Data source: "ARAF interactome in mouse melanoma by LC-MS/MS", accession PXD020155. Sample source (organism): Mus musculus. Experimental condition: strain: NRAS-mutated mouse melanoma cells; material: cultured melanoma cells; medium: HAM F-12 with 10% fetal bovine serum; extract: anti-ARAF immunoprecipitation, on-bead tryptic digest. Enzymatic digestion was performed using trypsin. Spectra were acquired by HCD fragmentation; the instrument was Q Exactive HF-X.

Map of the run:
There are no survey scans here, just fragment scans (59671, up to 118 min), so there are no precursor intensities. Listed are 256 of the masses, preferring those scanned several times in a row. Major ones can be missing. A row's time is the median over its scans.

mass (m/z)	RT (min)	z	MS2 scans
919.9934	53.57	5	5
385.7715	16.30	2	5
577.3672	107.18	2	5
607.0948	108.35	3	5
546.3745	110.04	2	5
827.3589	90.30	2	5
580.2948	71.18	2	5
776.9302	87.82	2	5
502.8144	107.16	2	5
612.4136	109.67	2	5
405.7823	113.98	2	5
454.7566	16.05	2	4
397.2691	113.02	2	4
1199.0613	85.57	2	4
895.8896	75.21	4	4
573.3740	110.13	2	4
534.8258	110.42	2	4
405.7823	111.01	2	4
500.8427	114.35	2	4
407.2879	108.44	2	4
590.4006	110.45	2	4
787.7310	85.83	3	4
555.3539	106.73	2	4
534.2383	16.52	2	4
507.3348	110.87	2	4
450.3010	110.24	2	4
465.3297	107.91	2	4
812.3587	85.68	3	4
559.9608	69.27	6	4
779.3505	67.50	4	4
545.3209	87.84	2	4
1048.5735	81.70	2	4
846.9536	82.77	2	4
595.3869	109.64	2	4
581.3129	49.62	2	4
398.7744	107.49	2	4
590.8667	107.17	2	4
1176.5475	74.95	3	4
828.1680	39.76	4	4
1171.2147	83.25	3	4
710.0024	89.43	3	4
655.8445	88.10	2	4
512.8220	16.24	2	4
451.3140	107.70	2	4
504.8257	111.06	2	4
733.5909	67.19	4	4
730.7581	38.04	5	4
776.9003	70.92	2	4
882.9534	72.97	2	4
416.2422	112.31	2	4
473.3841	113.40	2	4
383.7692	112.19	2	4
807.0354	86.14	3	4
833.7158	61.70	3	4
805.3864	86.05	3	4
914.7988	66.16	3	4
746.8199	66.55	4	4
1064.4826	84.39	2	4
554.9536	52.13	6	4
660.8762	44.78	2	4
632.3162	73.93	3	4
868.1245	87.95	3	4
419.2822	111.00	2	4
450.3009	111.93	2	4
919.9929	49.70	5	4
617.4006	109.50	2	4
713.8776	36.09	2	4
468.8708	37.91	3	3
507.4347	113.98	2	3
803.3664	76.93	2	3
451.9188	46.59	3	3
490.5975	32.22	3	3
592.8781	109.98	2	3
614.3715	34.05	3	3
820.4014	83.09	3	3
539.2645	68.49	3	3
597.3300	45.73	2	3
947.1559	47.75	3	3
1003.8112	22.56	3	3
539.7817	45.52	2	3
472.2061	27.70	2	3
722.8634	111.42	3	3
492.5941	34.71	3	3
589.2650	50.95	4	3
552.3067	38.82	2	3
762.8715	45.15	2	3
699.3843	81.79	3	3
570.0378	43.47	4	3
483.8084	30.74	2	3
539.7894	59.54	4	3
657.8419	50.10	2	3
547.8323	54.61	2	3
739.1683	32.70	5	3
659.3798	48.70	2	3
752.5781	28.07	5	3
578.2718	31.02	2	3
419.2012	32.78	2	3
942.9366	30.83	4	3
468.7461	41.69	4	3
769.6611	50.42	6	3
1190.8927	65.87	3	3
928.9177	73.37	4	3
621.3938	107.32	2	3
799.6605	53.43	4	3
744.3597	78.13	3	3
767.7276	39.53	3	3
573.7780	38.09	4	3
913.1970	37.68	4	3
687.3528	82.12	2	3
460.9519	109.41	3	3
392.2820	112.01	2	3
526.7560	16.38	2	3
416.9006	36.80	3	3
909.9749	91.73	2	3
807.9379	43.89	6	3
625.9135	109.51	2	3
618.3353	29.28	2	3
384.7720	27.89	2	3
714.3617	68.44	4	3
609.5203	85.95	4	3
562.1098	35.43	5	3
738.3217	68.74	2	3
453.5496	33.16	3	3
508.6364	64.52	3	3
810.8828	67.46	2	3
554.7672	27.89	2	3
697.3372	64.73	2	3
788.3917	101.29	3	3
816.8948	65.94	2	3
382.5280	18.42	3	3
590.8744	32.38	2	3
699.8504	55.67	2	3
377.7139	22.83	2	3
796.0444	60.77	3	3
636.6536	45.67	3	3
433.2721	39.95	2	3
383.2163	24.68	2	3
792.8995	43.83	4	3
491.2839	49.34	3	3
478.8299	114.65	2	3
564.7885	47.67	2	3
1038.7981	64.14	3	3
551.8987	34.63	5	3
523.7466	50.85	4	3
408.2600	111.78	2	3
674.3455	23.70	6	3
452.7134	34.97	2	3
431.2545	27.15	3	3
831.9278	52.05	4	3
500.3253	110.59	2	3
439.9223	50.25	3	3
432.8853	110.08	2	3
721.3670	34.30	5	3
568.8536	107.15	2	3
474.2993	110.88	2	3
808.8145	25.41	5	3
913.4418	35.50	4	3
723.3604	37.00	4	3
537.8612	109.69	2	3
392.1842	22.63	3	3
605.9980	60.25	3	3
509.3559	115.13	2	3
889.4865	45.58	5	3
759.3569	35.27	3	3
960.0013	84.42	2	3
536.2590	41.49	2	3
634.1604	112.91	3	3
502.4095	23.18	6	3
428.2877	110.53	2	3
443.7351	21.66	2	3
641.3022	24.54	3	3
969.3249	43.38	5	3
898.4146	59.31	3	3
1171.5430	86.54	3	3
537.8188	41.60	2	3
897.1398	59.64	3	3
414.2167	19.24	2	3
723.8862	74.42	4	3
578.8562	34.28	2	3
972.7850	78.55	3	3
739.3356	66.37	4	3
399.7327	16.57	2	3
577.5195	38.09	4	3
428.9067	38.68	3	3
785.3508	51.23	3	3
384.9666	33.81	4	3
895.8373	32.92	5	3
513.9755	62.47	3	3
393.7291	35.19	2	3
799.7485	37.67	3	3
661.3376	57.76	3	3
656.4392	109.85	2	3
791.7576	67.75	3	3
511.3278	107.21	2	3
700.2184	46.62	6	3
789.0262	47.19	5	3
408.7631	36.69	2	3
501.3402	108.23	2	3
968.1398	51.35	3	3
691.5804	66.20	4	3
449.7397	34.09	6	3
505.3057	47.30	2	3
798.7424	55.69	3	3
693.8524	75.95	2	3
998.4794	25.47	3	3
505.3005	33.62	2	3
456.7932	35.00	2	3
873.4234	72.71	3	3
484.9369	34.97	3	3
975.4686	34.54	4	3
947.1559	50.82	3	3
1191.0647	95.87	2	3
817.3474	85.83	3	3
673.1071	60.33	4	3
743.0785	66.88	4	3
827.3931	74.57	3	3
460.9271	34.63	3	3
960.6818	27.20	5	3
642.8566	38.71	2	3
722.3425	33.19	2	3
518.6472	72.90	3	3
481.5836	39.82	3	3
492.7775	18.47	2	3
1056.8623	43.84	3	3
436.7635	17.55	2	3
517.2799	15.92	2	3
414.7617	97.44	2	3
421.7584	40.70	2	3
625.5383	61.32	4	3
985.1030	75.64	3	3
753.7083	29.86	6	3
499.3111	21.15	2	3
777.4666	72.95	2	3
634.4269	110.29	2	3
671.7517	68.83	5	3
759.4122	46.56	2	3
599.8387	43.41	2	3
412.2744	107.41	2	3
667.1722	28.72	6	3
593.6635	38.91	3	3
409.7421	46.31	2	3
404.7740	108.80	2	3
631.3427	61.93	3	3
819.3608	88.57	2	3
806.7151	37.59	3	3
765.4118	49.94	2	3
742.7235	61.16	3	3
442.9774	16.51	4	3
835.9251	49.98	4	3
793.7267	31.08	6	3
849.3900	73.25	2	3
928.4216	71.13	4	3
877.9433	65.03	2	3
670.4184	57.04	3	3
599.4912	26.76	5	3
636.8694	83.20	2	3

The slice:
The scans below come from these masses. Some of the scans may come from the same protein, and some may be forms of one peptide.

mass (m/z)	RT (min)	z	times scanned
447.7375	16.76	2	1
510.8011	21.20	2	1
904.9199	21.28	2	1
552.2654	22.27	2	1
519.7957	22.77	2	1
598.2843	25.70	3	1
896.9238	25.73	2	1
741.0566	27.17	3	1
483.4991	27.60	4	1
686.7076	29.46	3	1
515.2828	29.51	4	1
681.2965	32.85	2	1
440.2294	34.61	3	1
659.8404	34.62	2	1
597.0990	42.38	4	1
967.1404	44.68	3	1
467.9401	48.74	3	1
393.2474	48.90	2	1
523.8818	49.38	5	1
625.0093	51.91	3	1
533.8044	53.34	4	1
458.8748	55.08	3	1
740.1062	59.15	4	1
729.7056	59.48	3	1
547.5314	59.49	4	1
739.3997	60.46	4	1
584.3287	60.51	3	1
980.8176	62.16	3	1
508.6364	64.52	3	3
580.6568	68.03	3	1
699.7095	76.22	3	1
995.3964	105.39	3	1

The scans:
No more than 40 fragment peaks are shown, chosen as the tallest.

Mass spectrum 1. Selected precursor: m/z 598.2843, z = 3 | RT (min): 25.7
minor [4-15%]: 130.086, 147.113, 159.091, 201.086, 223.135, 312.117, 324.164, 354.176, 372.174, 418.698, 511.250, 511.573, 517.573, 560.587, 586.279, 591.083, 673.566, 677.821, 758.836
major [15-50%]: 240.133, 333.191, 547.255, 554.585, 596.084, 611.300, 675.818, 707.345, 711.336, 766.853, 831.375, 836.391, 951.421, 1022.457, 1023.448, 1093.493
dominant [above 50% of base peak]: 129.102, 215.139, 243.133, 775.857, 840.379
Peak annotations: 129.102 y1-18, 130.086 y1-17, 147.113 y1, 201.086 internal EA, 215.139 a2, 243.133 b2, 354.176 y6(2+), 372.174 b3, 418.698 y7(2+), 517.573 y14(3+), 547.255 y10(2+), 560.587 y15(3+), 611.300 y11(2+), 675.818 y12(2+), 707.345 y6, 711.336 y13(2+), 766.853 y14-18(2+), 775.857 y14(2+), 831.375 y15-18(2+), 836.391 y7, 840.379 y15(2+), 951.421 y8, 1022.457 y9, 1093.493 y10
Match: LEEAEKAADESERGMK
Assignment confidence: 99%
Protein: Tropomyosin alpha-1 chain (Tpm1, P58771) (or a close relative)

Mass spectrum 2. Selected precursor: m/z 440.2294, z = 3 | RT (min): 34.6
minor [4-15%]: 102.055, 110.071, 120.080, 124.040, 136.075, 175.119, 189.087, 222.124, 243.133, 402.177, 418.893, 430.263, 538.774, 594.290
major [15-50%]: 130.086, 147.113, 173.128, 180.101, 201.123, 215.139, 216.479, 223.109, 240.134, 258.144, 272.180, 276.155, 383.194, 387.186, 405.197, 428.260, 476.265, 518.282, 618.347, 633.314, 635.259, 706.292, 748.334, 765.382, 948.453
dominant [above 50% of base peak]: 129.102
Peak annotations: 102.055 imm(E), 129.102 y1-18, 130.086 y1-17, 147.113 y1, 215.139 a2, 243.133 b2, 258.144 y2-18, 276.155 y2, 387.186 y3-18, 405.197 y3, 518.282 y4, 538.774 y9(2+), 594.290 y10-18(2+), 633.314 y5, 748.334 y6, 948.453 y8
Match: LEKSIDDLEEK
Assignment confidence: 99%
Protein: a variant or close relative of Tropomyosin alpha-1 chain (Tpm1, P58771)

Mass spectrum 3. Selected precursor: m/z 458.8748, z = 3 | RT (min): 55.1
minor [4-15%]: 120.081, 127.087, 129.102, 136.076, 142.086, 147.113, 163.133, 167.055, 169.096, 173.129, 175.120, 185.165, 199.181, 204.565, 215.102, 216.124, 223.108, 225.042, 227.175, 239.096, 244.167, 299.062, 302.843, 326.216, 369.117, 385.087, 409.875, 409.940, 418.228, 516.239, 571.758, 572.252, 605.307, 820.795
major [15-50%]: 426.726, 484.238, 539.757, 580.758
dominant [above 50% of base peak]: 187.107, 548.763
Peak annotations: 120.081 imm(F), 175.120 y1, 187.107 a2, 215.102 b2, 484.238 y8-64(2+), 516.239 y8(2+), 548.763 y9-64(2+), 571.758 y9-18(2+), 572.252 b9(2+), 580.758 y9(2+), 605.307 y5-17
Match: DVEDM[Oxidation]FSRFGR
Assignment confidence: 90%
Protein: ELAV-like protein 1 (Elavl1, P70372)

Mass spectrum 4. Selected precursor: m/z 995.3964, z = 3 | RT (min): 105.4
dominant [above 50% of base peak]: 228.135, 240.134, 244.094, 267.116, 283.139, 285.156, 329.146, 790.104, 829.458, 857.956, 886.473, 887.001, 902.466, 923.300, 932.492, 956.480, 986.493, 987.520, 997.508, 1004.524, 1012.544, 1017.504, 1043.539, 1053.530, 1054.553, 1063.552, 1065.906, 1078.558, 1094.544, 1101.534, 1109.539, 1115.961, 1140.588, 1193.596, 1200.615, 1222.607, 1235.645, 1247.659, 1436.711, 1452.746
Peak annotations: nothing assigned
Match: not identified

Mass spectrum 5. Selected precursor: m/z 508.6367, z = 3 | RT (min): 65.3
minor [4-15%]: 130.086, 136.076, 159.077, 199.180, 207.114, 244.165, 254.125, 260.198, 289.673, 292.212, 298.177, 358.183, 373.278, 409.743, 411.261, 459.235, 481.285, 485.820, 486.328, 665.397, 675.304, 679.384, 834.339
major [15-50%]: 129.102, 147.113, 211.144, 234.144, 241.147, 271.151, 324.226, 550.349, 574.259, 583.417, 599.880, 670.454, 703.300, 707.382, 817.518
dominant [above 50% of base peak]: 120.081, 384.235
Peak annotations: 120.081 imm(F), 129.102 y1-18, 130.086 y1-17, 147.113 y1, 211.144 internal LP, 241.147 b4(2+), 254.125 b2-17, 260.198 y2, 271.151 b2, 289.673 b5(2+), 292.212 y5(2+), 298.177 internal SPL, 324.226 internal PLI, 373.278 y3, 384.235 b3, 411.261 internal SPLI, 481.285 b4, 583.417 y5, 670.454 y6, 679.384 a6, 707.382 b6, 817.518 y7
Match: NRLPPEFSPLIIK
Assignment confidence: 99%
Protein: Constitutive coactivator of PPAR-gamma-like protein 1 (FAM120A, Q6A0A9)
Apparently also in the isolation window: SRNTDEMVELRILLQSK/4 at m/z 508.78, with 234.144 y2, 358.183 b3, 574.259 b5, 703.300 b6, 834.339 b7

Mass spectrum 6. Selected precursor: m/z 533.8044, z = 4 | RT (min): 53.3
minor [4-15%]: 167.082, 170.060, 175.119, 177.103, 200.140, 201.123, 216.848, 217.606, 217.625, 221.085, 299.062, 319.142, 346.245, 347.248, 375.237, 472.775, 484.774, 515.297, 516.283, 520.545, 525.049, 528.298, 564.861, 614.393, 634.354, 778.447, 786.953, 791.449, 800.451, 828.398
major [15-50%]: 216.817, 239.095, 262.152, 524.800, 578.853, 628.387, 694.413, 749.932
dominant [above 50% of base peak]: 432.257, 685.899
Peak annotations: 175.119 y1, 177.103 a2, 201.123 internal LS, 262.152 y2, 375.237 y3, 432.257 y4, 472.775 b8(2+), 515.297 y5-18, 516.283 y5-17, 578.853 b10(2+), 628.387 b11(2+), 634.354 y6, 685.899 b12(2+), 749.932 b13(2+), 791.449 b14-18(2+), 800.451 b14(2+)
Match: FGRIINSRVLVDQTTGLSR
Assignment confidence: 99%
Protein: ELAV-like protein 1 (Elavl1, P70372)

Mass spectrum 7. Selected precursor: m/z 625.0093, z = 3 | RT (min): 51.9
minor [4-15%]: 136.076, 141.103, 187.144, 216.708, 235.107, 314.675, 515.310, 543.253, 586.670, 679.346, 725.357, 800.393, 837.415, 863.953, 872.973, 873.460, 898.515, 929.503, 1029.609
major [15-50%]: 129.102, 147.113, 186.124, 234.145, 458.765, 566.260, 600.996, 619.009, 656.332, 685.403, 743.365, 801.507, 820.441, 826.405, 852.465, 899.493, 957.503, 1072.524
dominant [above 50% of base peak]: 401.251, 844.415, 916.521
Peak annotations: 129.102 y1-18, 147.113 y1, 234.145 y2, 401.251 y7(2+), 458.765 y8(2+), 515.310 y9(2+), 543.253 b5, 586.670 y16(3+), 619.009 precursor-18(3+), 656.332 b6, 725.357 b7-18, 743.365 b7, 801.507 y7, 820.441 b15(2+), 826.405 b8-18, 844.415 b8, 863.953 b16(2+), 898.515 y8-18, 899.493 y8-17, 916.521 y8, 929.503 a9, 957.503 b9, 1029.609 y9, 1072.524 b10
Match: DAERAISTLN[Deamidated]GLRLQSK
Assignment confidence: 99%
Protein: ELAV-like protein 1 (Elavl1, P70372)

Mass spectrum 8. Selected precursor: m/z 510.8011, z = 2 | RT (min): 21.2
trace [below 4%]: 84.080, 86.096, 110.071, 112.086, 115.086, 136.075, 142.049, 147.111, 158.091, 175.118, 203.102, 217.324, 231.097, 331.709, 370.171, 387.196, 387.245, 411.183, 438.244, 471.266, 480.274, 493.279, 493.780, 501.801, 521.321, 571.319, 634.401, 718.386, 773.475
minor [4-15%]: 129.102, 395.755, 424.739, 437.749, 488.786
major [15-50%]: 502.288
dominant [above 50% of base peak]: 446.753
Peak annotations: 84.080 imm(K-17), 86.096 imm(L/I), 112.086 imm(R-17), 129.102 y1-18, 147.111 y1, 203.102 a2, 231.097 b2, 370.171 b3-17, 387.196 b3, 387.245 y6-17(2+), 395.755 y6(2+), 437.749 b7(2+), 502.288 precursor-17(2+), 521.321 y4, 571.319 b5, 634.401 y5, 718.386 b6, 773.475 y6-17
Match: TERLAFRK
Assignment confidence: 99%
Protein: Constitutive coactivator of PPAR-gamma-like protein 1 (FAM120A, Q6A0A9)

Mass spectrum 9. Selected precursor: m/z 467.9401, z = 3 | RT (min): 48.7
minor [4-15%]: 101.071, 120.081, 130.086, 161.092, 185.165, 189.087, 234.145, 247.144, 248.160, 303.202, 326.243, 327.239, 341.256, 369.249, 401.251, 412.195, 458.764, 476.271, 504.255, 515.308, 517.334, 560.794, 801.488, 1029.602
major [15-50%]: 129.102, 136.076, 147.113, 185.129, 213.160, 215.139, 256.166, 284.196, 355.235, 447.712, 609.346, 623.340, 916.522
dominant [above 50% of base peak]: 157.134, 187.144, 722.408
Against scan 7, the neutral mass is about 471.21 Da lighter. Shared peaks include scan 7's y1, y2, y7, y7(2+), y8, y8(2+), y9 and y9(2+). Moved by the same mass: that scan's b6 to 185.129 (b2 here).
Peak annotations: 101.071 imm(Q), 129.102 y1-18, 130.086 y1-17, 147.113 y1, 157.134 a2, 185.129 b2, 234.145 y2, 401.251 y7(2+), 458.764 y8(2+), 515.308 y9(2+), 609.346 y11(2+), 801.488 y7, 916.522 y8, 1029.602 y9
Match: AISTLN[Deamidated]GLRLQSK
Assignment confidence: 99%
Protein: ELAV-like protein 1 (Elavl1, P70372)

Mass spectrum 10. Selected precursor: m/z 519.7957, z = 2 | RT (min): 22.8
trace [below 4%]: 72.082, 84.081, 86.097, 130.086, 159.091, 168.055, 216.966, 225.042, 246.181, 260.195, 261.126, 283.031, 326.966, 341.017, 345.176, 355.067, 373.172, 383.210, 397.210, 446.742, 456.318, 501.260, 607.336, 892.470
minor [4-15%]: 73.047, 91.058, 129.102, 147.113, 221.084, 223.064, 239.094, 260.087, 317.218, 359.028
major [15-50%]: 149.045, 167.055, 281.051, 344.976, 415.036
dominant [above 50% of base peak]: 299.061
Peak annotations: 72.082 imm(V), 84.081 imm(K-17), 86.097 imm(L/I), 129.102 y1-18, 130.086 y1-17, 147.113 y1, 159.091 imm(W), 246.181 y2, 397.210 b6(2+), 446.742 b7(2+), 607.336 b5, 892.470 b7
Match: ARLHEWVK
Assignment confidence: 90%
Protein: Constitutive coactivator of PPAR-gamma-like protein 1 (FAM120A, Q6A0A9)

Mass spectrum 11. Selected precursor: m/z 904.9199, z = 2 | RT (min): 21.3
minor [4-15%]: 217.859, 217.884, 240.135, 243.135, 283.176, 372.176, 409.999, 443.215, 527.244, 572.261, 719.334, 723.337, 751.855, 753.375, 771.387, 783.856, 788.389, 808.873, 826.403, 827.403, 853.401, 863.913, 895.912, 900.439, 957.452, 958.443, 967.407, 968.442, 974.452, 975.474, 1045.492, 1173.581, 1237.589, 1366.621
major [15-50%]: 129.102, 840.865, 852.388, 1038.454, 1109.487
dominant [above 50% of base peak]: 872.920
Relative to scan 1, this peptide measures about 15.99 Da heavier. Shared peaks include scan 1's b2 and b3. Shifted by that mass: scan 1's y6 to 723.337, y7 to 852.388, y8 to 967.407, y9 to 1038.454, y10 to 1109.487.
Peak annotations: 129.102 y1-18, 243.135 b2, 372.176 b3, 443.215 b4, 572.261 b5, 719.334 y13(2+), 723.337 y6, 751.855 y14-64(2+), 753.375 b7-18, 771.387 b7, 783.856 y14(2+), 788.389 y7-64, 852.388 y7, 872.920 precursor-64(2+), 895.912 precursor-18(2+), 957.452 b9, 967.407 y8, 974.452 y9-64, 1038.454 y9, 1045.492 y10-64, 1109.487 y10, 1173.581 y11-64, 1237.589 y11, 1366.621 y12
Match: LEEAEKAADESERGM[Oxidation]K
Assignment confidence: 99%
Protein: Tropomyosin alpha-1 chain (Tpm1, P58771) (or a close relative)

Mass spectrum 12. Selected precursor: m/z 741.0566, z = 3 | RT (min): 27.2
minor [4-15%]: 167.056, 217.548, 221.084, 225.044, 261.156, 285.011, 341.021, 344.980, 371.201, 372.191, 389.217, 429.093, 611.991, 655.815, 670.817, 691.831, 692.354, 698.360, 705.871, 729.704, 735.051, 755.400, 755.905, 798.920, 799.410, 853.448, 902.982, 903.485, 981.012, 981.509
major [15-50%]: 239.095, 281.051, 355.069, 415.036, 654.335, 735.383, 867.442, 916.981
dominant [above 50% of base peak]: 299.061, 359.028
Peak annotations: 261.156 y2, 372.191 y3-17, 389.217 y3, 705.871 b12(2+), 735.051 precursor-18(3+), 735.383 precursor-17(3+), 755.400 b13(2+), 755.905 b13(2+) 13C, 798.920 b14(2+), 867.442 b15(2+), 916.981 b16(2+), 981.012 b17(2+), 981.509 b17(2+) 13C
Match: RQGNERQTAQQIVSHVQNK
Assignment confidence: 90%
Protein: Constitutive coactivator of PPAR-gamma-like protein 1 (FAM120A, Q6A0A9)

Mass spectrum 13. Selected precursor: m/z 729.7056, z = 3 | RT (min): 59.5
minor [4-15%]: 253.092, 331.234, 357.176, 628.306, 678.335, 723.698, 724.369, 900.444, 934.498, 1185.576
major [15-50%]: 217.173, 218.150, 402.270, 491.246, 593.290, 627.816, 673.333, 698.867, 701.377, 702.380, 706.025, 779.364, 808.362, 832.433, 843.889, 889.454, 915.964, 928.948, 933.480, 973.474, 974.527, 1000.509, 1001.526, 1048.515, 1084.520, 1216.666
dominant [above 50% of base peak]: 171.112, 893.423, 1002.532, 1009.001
Peak annotations: 171.112 b2, 218.150 y2, 253.092 internal HD, 331.234 y3, 357.176 b4, 402.270 y4, 593.290 y11(2+), 627.816 b11(2+), 678.335 b12(2+), 706.025 y19(3+), 723.698 precursor-18(3+), 779.364 b14(2+), 832.433 y8, 889.454 b8, 893.423 b16(2+), 915.964 y16(2+), 928.948 b17(2+), 933.480 y9, 973.474 y17(2+), 1002.532 b9, 1009.001 y18(2+), 1048.515 y10, 1185.576 y11
Match: AVADYVRNIHDTSDLDAIAK
Assignment confidence: 99%
Protein: Constitutive coactivator of PPAR-gamma-like protein 1 (FAM120A, Q6A0A9)

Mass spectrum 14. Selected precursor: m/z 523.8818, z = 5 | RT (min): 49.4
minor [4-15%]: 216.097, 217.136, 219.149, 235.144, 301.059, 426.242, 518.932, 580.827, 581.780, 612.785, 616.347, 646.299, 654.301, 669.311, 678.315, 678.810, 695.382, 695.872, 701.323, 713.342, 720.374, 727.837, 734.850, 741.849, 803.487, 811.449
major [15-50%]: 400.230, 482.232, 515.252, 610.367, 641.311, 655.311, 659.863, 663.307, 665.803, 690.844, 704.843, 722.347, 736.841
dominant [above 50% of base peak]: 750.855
Peak annotations: 216.097 b2, 580.827 y10(2+), 616.347 y11(2+), 659.863 y12(2+), 695.382 y13(2+), 803.487 y7
Match: SQGAIQGRPPYAASAEEVAKELKSK
Assignment confidence: 90%
Protein: Constitutive coactivator of PPAR-gamma-like protein 1 (FAM120A, Q6A0A9)

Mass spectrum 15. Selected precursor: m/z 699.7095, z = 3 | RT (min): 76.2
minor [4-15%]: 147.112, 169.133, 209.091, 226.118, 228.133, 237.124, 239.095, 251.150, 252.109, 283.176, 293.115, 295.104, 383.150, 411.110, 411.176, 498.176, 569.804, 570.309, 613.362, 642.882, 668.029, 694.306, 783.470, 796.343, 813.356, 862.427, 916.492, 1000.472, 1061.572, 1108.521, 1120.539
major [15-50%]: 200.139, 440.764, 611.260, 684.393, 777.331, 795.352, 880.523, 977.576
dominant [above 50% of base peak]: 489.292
Peak annotations: 252.109 b2, 383.150 b3, 440.764 y8(2+), 489.292 y9(2+), 498.176 b4, 611.260 b5, 613.362 y5, 642.882 y12(2+), 783.470 y7, 795.352 b7-18, 813.356 b7, 880.523 y8, 977.576 y9, 1120.539 b10
Match: NHMDITTPPLPPVAPEVLR
Assignment confidence: 99%
Protein: Constitutive coactivator of PPAR-gamma-like protein 1 (FAM120A, Q6A0A9)

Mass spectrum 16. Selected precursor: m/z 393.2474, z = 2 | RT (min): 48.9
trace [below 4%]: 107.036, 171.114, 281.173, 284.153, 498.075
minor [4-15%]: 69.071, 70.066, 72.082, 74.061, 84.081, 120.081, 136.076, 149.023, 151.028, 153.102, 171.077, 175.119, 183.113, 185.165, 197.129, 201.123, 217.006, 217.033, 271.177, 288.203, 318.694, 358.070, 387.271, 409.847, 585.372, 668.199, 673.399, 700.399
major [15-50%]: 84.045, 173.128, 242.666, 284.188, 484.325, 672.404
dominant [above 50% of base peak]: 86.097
Peak annotations: 70.066 imm(P), 72.082 imm(V), 74.061 imm(T), 86.097 imm(L/I), 173.128 a2, 175.119 y1, 183.113 b2-18, 197.129 internal PV, 201.123 b2, 242.666 y4(2+), 271.177 y2-17, 288.203 y2, 387.271 y3, 484.325 y4, 585.372 y5, 672.404 y6
Match: ISTPVIR
Assignment confidence: 99%
Protein: Constitutive coactivator of PPAR-gamma-like protein 1 (FAM120A, Q6A0A9)

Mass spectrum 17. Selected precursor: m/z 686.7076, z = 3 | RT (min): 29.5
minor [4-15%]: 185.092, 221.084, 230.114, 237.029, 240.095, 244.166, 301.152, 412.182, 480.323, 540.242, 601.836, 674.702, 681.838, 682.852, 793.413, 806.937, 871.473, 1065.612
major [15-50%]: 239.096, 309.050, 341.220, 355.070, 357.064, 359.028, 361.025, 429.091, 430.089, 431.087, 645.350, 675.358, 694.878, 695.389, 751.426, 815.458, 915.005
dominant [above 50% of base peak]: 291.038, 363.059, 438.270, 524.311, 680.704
Peak annotations: 230.114 b2, 244.166 y2, 301.152 b3, 341.220 y3, 412.182 b4-17, 438.270 y4, 540.242 b5-17, 601.836 y11(2+), 645.350 y12(2+), 680.704 precursor-18(3+), 694.878 y13(2+), 751.426 y14(2+), 806.937 y15-17(2+), 815.458 y15(2+), 915.005 y17(2+), 1065.612 y10
Match: QTAQQIVSHVQNKGTPPPK
Assignment confidence: 99%
Protein: Constitutive coactivator of PPAR-gamma-like protein 1 (FAM120A, Q6A0A9)

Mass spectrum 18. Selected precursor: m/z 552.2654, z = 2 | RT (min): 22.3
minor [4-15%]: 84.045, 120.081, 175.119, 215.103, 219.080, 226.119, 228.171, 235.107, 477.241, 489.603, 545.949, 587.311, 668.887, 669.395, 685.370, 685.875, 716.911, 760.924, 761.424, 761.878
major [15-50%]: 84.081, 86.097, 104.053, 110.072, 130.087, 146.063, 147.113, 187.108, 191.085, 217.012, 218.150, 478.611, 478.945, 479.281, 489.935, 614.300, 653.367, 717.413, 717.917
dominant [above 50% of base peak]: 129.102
Peak annotations: 84.045 imm(Q-17), 110.072 imm(H), 120.081 imm(F), 175.119 y1, 187.108 a2, 215.103 b2, 477.241 y4, 614.300 y5
Match: DVFQHSQSR
Assignment confidence: 90%
Protein: Constitutive coactivator of PPAR-gamma-like protein 1 (FAM120A, Q6A0A9)

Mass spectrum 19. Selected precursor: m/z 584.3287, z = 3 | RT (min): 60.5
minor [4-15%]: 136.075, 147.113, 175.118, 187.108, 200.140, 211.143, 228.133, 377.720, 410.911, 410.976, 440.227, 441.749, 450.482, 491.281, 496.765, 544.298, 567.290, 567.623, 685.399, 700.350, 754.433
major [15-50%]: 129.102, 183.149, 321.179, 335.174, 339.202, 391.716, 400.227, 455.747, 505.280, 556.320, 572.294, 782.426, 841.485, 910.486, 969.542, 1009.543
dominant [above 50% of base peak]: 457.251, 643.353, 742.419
Peak annotations: 175.118 y1, 183.149 internal PL-28, 187.108 internal VS, 200.140 internal QV-28, 211.143 internal PL, 228.133 internal QV, 335.174 b7(2+), 339.202 internal PLQ, 391.716 b8(2+), 400.227 y4, 440.227 y5-17, 455.747 b9(2+), 457.251 y5, 496.765 b10-17(2+), 505.280 b10(2+), 544.298 a6, 556.320 y6, 572.294 b6, 643.353 y7, 742.419 y8, 754.433 a8, 782.426 b8, 841.485 y9, 910.486 b9, 969.542 y10, 1009.543 b10
Match: GGRGPFPLQVVSVGGPAR
Assignment confidence: 99%
Protein: Constitutive coactivator of PPAR-gamma-like protein 1 (FAM120A, Q6A0A9)

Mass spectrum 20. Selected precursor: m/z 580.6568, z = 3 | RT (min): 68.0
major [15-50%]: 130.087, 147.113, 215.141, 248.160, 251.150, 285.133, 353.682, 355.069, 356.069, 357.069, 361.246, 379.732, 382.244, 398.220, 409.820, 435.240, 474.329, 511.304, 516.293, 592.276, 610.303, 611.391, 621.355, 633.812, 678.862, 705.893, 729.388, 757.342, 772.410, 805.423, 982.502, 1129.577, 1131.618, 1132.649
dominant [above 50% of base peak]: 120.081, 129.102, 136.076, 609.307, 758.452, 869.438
Peak annotations: 120.081 imm(F), 129.102 y1-18, 130.087 y1-17, 136.076 imm(Y), 147.113 y1, 248.160 y2, 251.150 internal HI, 285.133 internal FH, 353.682 b6(2+), 361.246 y3, 379.732 y6(2+), 382.244 b4-64, 398.220 internal IFH, 474.329 y4, 511.304 internal IFHI, 592.276 b5-17, 609.307 b5, 611.391 y5, 633.812 b10(2+), 758.452 y6, 805.423 b7-64, 869.438 b7, 982.502 b8, 1129.577 b9
Match: KGLM[Oxidation]YPYIFHILTK
Assignment confidence: 99%
Protein: Constitutive coactivator of PPAR-gamma-like protein 1 (FAM120A, Q6A0A9)

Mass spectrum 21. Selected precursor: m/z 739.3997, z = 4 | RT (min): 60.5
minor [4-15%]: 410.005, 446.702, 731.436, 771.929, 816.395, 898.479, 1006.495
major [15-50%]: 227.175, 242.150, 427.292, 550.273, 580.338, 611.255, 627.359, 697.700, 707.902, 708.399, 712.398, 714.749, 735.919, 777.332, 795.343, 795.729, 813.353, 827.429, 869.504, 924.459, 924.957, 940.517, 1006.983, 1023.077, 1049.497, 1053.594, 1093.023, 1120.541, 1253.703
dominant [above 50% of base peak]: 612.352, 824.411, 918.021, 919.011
Relative to scan 15, this peptide measures about 857.46 Da heavier. Recurring here: that scan's b5, b7 and b10. Shifted by that mass, divided by the ion's charge: that scan's y8(2+) to 869.504 (y15(2+) here), y9(2+) to 918.021 (y16(2+) here).
Peak annotations: 446.702 b8-18(2+), 611.255 b5, 612.352 y16(3+), 714.749 y19(3+), 735.919 y12(2+), 795.343 b7-18, 813.353 b7, 869.504 y15(2+), 918.021 y16(2+), 1023.077 y18(2+), 1120.541 b10
Match: NHMDITTPPLPPVAPEVLRVAEHRHK
Assignment confidence: 60%
Not ruled out: none of these (confidence 40%)
Protein: Constitutive coactivator of PPAR-gamma-like protein 1 (FAM120A, Q6A0A9), if the peptide is right

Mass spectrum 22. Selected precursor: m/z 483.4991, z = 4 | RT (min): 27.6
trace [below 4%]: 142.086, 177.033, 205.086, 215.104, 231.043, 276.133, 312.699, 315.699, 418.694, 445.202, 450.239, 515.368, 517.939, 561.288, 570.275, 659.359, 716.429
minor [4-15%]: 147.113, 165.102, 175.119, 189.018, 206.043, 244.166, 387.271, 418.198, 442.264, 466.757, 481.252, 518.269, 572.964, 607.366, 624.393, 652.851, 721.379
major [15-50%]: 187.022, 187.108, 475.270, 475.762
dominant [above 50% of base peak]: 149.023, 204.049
Peak annotations: 175.119 y1, 187.108 a2, 215.104 b2, 315.699 y5(2+), 387.271 y3, 481.252 y12(3+), 515.368 y4, 572.964 y14(3+), 652.851 y11(2+), 721.379 y12(2+)
Match: DVFQHSQSRTDDKVIR
Assignment confidence: 90%
Protein: Constitutive coactivator of PPAR-gamma-like protein 1 (FAM120A, Q6A0A9)

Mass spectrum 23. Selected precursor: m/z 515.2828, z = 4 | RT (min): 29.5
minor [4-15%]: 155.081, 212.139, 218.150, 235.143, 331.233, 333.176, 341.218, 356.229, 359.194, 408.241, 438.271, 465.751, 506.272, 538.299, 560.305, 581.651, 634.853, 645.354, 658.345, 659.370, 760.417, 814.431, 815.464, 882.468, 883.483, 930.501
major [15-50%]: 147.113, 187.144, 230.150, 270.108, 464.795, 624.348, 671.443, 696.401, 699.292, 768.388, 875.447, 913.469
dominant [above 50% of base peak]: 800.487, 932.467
Same neutral mass as scan 17, at another charge and at about the same time. Recurring here: that scan's y3, y4, y12(2+) and y15(2+).
Peak annotations: 147.113 y1, 341.218 y3, 438.271 y4, 645.354 y12(2+), 760.417 b14(2+), 815.464 y15(2+)
Match: QTAQQIVSHVQNKGTPPPK
Assignment confidence: 90%
Protein: Constitutive coactivator of PPAR-gamma-like protein 1 (FAM120A, Q6A0A9)

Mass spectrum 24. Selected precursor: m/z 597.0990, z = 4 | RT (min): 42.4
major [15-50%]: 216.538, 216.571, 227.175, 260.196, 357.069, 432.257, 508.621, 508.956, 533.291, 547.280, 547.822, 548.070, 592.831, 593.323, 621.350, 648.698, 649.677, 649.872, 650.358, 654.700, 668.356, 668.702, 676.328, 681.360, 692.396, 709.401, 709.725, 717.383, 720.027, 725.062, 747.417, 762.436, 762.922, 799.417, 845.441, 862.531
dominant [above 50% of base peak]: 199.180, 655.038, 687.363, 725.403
Peak annotations: 260.196 y2, 508.621 y13(3+), 508.956 y13(3+) 13C, 592.831 precursor-17(4+), 621.350 b5, 649.872 y11(2+), 709.401 b18(3+), 762.436 y13(2+), 845.441 y7, 862.531 b7
Match: VLHRDLKPQNLLINERGELK
Assignment confidence: 90%
Protein: Cyclin-dependent kinase 16 (Cdk16, Q04735) (or a close relative)

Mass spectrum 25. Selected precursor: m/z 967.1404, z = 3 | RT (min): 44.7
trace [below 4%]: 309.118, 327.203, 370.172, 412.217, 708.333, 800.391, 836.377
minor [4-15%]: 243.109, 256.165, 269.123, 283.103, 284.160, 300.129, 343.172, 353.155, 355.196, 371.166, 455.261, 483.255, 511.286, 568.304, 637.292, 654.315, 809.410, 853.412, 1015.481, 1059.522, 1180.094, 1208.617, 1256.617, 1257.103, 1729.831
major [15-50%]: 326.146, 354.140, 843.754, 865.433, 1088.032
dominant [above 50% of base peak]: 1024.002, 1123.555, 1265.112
Peak annotations: nothing assigned
Match: unidentified

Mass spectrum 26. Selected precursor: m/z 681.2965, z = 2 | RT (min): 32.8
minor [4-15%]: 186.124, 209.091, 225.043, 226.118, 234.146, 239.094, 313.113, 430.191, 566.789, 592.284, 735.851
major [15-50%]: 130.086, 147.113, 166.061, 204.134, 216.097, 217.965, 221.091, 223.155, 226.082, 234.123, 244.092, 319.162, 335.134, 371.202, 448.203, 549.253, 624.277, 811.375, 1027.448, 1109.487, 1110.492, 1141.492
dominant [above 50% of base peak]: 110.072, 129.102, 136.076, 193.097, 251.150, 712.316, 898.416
Peak annotations: 129.102 y1-18, 130.086 y1-17, 136.076 imm(Y), 147.113 y1, 186.124 y2-18, 193.097 a2, 204.134 y2, 216.097 internal NE-28, 221.091 b2, 226.082 internal NE-18, 244.092 internal NE, 319.162 y3, 335.134 b3, 430.191 y4-18, 448.203 y4, 549.253 y5, 712.316 y6, 811.375 y7, 898.416 y8, 1027.448 y9, 1141.492 y10
Match: GYNESVYTEDGK
Assignment confidence: 99%
Protein: Mediator of RNA polymerase II transcription subunit 27 (Med27, Q9DB40)

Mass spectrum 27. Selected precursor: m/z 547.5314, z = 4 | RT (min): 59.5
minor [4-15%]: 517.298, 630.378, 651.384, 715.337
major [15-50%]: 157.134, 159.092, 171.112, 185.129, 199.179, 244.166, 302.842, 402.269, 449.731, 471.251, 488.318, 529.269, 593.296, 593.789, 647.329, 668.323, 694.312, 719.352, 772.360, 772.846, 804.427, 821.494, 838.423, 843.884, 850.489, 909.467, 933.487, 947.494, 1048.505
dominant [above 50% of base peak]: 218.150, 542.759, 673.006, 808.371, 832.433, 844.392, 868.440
The same neutral mass as scan 13, at another charge and at about the same time. The peaks in common include that scan's b2, y2, y4, y8, y9, y10 and y11(2+).
Peak annotations: 171.112 b2, 218.150 y2, 402.269 y4, 517.298 y5, 593.296 y11(2+), 630.378 y6, 673.006 y18(3+), 832.433 y8, 933.487 y9, 1048.505 y10
Match: AVADYVRNIHDTSDLDAIAK
Assignment confidence: 90%
Protein: Constitutive coactivator of PPAR-gamma-like protein 1 (FAM120A, Q6A0A9)

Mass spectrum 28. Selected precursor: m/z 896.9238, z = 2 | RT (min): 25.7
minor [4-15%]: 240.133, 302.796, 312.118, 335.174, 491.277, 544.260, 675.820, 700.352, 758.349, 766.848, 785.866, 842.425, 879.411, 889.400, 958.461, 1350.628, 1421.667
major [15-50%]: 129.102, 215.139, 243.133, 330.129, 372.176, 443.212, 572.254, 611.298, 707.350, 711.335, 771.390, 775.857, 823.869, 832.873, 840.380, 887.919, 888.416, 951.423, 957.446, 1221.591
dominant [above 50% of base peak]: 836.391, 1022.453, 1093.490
Same neutral mass as scan 1, in a different charge state and at about the same time. The peaks in common include scan 1's y8, y9, y10, y11(2+), y12(2+), y13(2+), y14(2+) and y15(2+).
Peak annotations: 129.102 y1-18, 215.139 a2, 243.133 b2, 312.118 internal EEA-18, 330.129 internal EEA, 335.174 y3, 372.176 b3, 443.212 b4, 491.277 y4, 544.260 a5, 572.254 b5, 611.298 y11(2+), 675.820 y12(2+), 700.352 b6, 707.350 y6, 711.335 y13(2+), 758.349 b14(2+), 766.848 y14-18(2+), 771.390 b7, 775.857 y14(2+), 823.869 b15(2+), 836.391 y7, 840.380 y15(2+), 842.425 b8, 887.919 precursor-18(2+), 888.416 precursor-17(2+), 951.423 y8, 957.446 b9, 1022.453 y9, 1093.490 y10, 1221.591 y11, 1350.628 y12, 1421.667 y13
Match: LEEAEKAADESERGMK
Assignment confidence: 99%
Protein: Tropomyosin alpha-1 chain (Tpm1, P58771) (or a close relative)

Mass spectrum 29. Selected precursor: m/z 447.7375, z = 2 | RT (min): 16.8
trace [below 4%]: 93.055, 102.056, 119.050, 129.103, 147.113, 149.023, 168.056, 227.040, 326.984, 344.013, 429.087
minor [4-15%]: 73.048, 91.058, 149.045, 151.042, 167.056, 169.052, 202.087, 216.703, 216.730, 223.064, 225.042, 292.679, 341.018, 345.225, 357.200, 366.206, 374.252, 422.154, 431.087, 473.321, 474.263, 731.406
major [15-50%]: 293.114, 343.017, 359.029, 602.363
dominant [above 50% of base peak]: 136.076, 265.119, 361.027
Peak annotations: 102.056 imm(E), 129.103 y1-18, 136.076 imm(Y), 147.113 y1, 265.119 a2, 292.679 y5-18(2+), 293.114 b2, 357.200 y6-18(2+), 366.206 y6(2+), 374.252 y3, 422.154 b3, 473.321 y4, 602.363 y5, 731.406 y6
Match: YEEVARK
Assignment confidence: 99%
Protein: Tropomyosin alpha-1 chain (Tpm1, P58771) (or a close relative)

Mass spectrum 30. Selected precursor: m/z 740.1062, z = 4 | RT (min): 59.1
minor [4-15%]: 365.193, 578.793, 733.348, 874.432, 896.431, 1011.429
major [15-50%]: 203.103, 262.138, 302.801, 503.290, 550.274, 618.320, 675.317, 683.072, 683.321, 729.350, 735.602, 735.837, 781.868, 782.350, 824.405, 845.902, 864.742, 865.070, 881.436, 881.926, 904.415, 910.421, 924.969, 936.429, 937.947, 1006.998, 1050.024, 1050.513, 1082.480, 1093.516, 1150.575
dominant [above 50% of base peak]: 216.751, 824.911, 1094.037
Peak annotations: 262.138 y2, 365.193 b3, 683.072 y24(4+), 683.321 y24(4+) 13C, 735.602 precursor-17(4+), 781.868 y13(2+), 845.902 y14(2+), 864.742 y23(3+), 865.070 y23(3+) 13C, 881.436 y15(2+), 910.421 y24(3+), 936.429 y8, 1011.429 b9, 1082.480 b10
Match: NIHDTSDLDAIAKDVFQHSQSRTDDK selected as M+1
Assignment confidence: 90%
Protein: Constitutive coactivator of PPAR-gamma-like protein 1 (FAM120A, Q6A0A9)

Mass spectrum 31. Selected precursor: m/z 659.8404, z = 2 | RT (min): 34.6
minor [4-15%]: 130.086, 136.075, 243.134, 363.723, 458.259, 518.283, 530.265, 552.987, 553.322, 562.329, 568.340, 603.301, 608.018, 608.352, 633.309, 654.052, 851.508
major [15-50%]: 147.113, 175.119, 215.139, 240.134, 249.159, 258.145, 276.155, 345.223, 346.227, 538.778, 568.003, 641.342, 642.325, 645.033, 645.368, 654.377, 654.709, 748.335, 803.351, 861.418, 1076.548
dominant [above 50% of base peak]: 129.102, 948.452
Same neutral mass as scan 2, in a different charge state and at about the same time. Recurring here: scan 2's b2, y1, y2, y4, y5, y6, y8 and y9(2+).
Peak annotations: 129.102 y1-18, 130.086 y1-17, 147.113 y1, 215.139 a2, 243.134 b2, 258.145 y2-18, 276.155 y2, 458.259 b4, 518.283 y4, 530.265 y9-17(2+), 538.778 y9(2+), 603.301 y10(2+), 633.309 y5, 748.335 y6, 861.418 y7, 948.452 y8, 1076.548 y9
Match: LEKSIDDLEEK
Assignment confidence: 99%
Protein: a variant or close relative of Tropomyosin alpha-1 chain (Tpm1, P58771)

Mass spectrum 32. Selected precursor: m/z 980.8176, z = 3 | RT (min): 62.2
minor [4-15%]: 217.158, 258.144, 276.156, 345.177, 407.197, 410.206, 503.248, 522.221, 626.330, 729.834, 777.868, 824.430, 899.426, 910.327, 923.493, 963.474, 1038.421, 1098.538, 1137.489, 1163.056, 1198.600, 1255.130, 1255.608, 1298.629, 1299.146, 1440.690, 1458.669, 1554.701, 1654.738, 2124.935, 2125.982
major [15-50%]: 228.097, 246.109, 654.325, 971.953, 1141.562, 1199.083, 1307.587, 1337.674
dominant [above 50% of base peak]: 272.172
Peak annotations: 228.097 b3-18, 246.109 b3, 258.144 internal EK, 272.172 y2, 345.177 b4, 963.474 y18(2+), 1098.538 y21(2+), 1141.562 y11, 1163.056 y22(2+), 1198.600 b24(2+), 1255.130 y24(2+), 1298.629 y25(2+), 1337.674 y13
Match: SSAVSLAENGVMAEEKPVPQLNGSTGDPR
Assignment confidence: 90%
Protein: Constitutive coactivator of PPAR-gamma-like protein 1 (FAM120A, Q6A0A9)

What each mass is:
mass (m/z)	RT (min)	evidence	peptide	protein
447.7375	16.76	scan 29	YEEVARK	Tpm1 (or a close relative)
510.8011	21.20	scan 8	TERLAFRK	FAM120A
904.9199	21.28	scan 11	LEEAEKAADESERGM[Oxidation]K	Tpm1 (or a close relative)
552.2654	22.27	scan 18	DVFQHSQSR	FAM120A
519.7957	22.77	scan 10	ARLHEWVK	FAM120A
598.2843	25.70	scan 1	LEEAEKAADESERGMK	Tpm1 (or a close relative)
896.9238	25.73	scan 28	LEEAEKAADESERGMK	Tpm1 (or a close relative)
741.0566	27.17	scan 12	RQGNERQTAQQIVSHVQNK	FAM120A
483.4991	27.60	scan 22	DVFQHSQSRTDDKVIR	FAM120A
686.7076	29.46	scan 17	QTAQQIVSHVQNKGTPPPK	FAM120A
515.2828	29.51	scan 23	QTAQQIVSHVQNKGTPPPK	FAM120A
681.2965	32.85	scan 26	GYNESVYTEDGK	Med27
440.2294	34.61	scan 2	LEKSIDDLEEK	a variant or close relative of Tpm1
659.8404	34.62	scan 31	LEKSIDDLEEK	a variant or close relative of Tpm1
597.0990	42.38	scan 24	VLHRDLKPQNLLINERGELK	Cdk16 (or a close relative)
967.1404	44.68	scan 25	unknown	-
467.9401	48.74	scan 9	AISTLN[Deamidated]GLRLQSK	Elavl1
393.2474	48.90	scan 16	ISTPVIR	FAM120A
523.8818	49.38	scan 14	SQGAIQGRPPYAASAEEVAKELKSK	FAM120A
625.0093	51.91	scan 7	DAERAISTLN[Deamidated]GLRLQSK	Elavl1
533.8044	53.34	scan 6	FGRIINSRVLVDQTTGLSR	Elavl1
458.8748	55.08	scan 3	DVEDM[Oxidation]FSRFGR	Elavl1
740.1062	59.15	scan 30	NIHDTSDLDAIAKDVFQHSQSRTDDK selected as M+1	FAM120A
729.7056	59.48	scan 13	AVADYVRNIHDTSDLDAIAK	FAM120A
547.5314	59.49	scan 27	AVADYVRNIHDTSDLDAIAK	FAM120A
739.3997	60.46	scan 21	NHMDITTPPLPPVAPEVLRVAEHRHK (uncertain)	FAM120A, if the peptide is right
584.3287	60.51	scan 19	GGRGPFPLQVVSVGGPAR	FAM120A
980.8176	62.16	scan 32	SSAVSLAENGVMAEEKPVPQLNGSTGDPR	FAM120A
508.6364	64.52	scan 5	NRLPPEFSPLIIK	FAM120A
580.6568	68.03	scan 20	KGLM[Oxidation]YPYIFHILTK	FAM120A
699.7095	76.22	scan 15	NHMDITTPPLPPVAPEVLR	FAM120A
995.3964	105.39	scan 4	unknown	-

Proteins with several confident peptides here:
- Scans 1, 2, 11, 28, 29 and 31: 3 peptides of Tropomyosin alpha-1 chain (Tpm1, P58771) or of its close relatives.
- Scans 3, 6, 7 and 9: 4 peptides of ELAV-like protein 1 (Elavl1, P70372). These scans cover residues 73-89 and 121-147 of its 326 residues.
- Scans 5, 8, 10, 12, 13, 14, 15, 16, 17, 18, 19, 20, 22, 23, 27, 30 and 32: 15 peptides of Constitutive coactivator of PPAR-gamma-like protein 1 (FAM120A, Q6A0A9). These scans cover residues 103-135, 285-320, 537-555, 563-576, 621-641, 963-980, 987-993, 1008-1032 and 1038-1066 of its 1112 residues. Scan 21 may belong here too.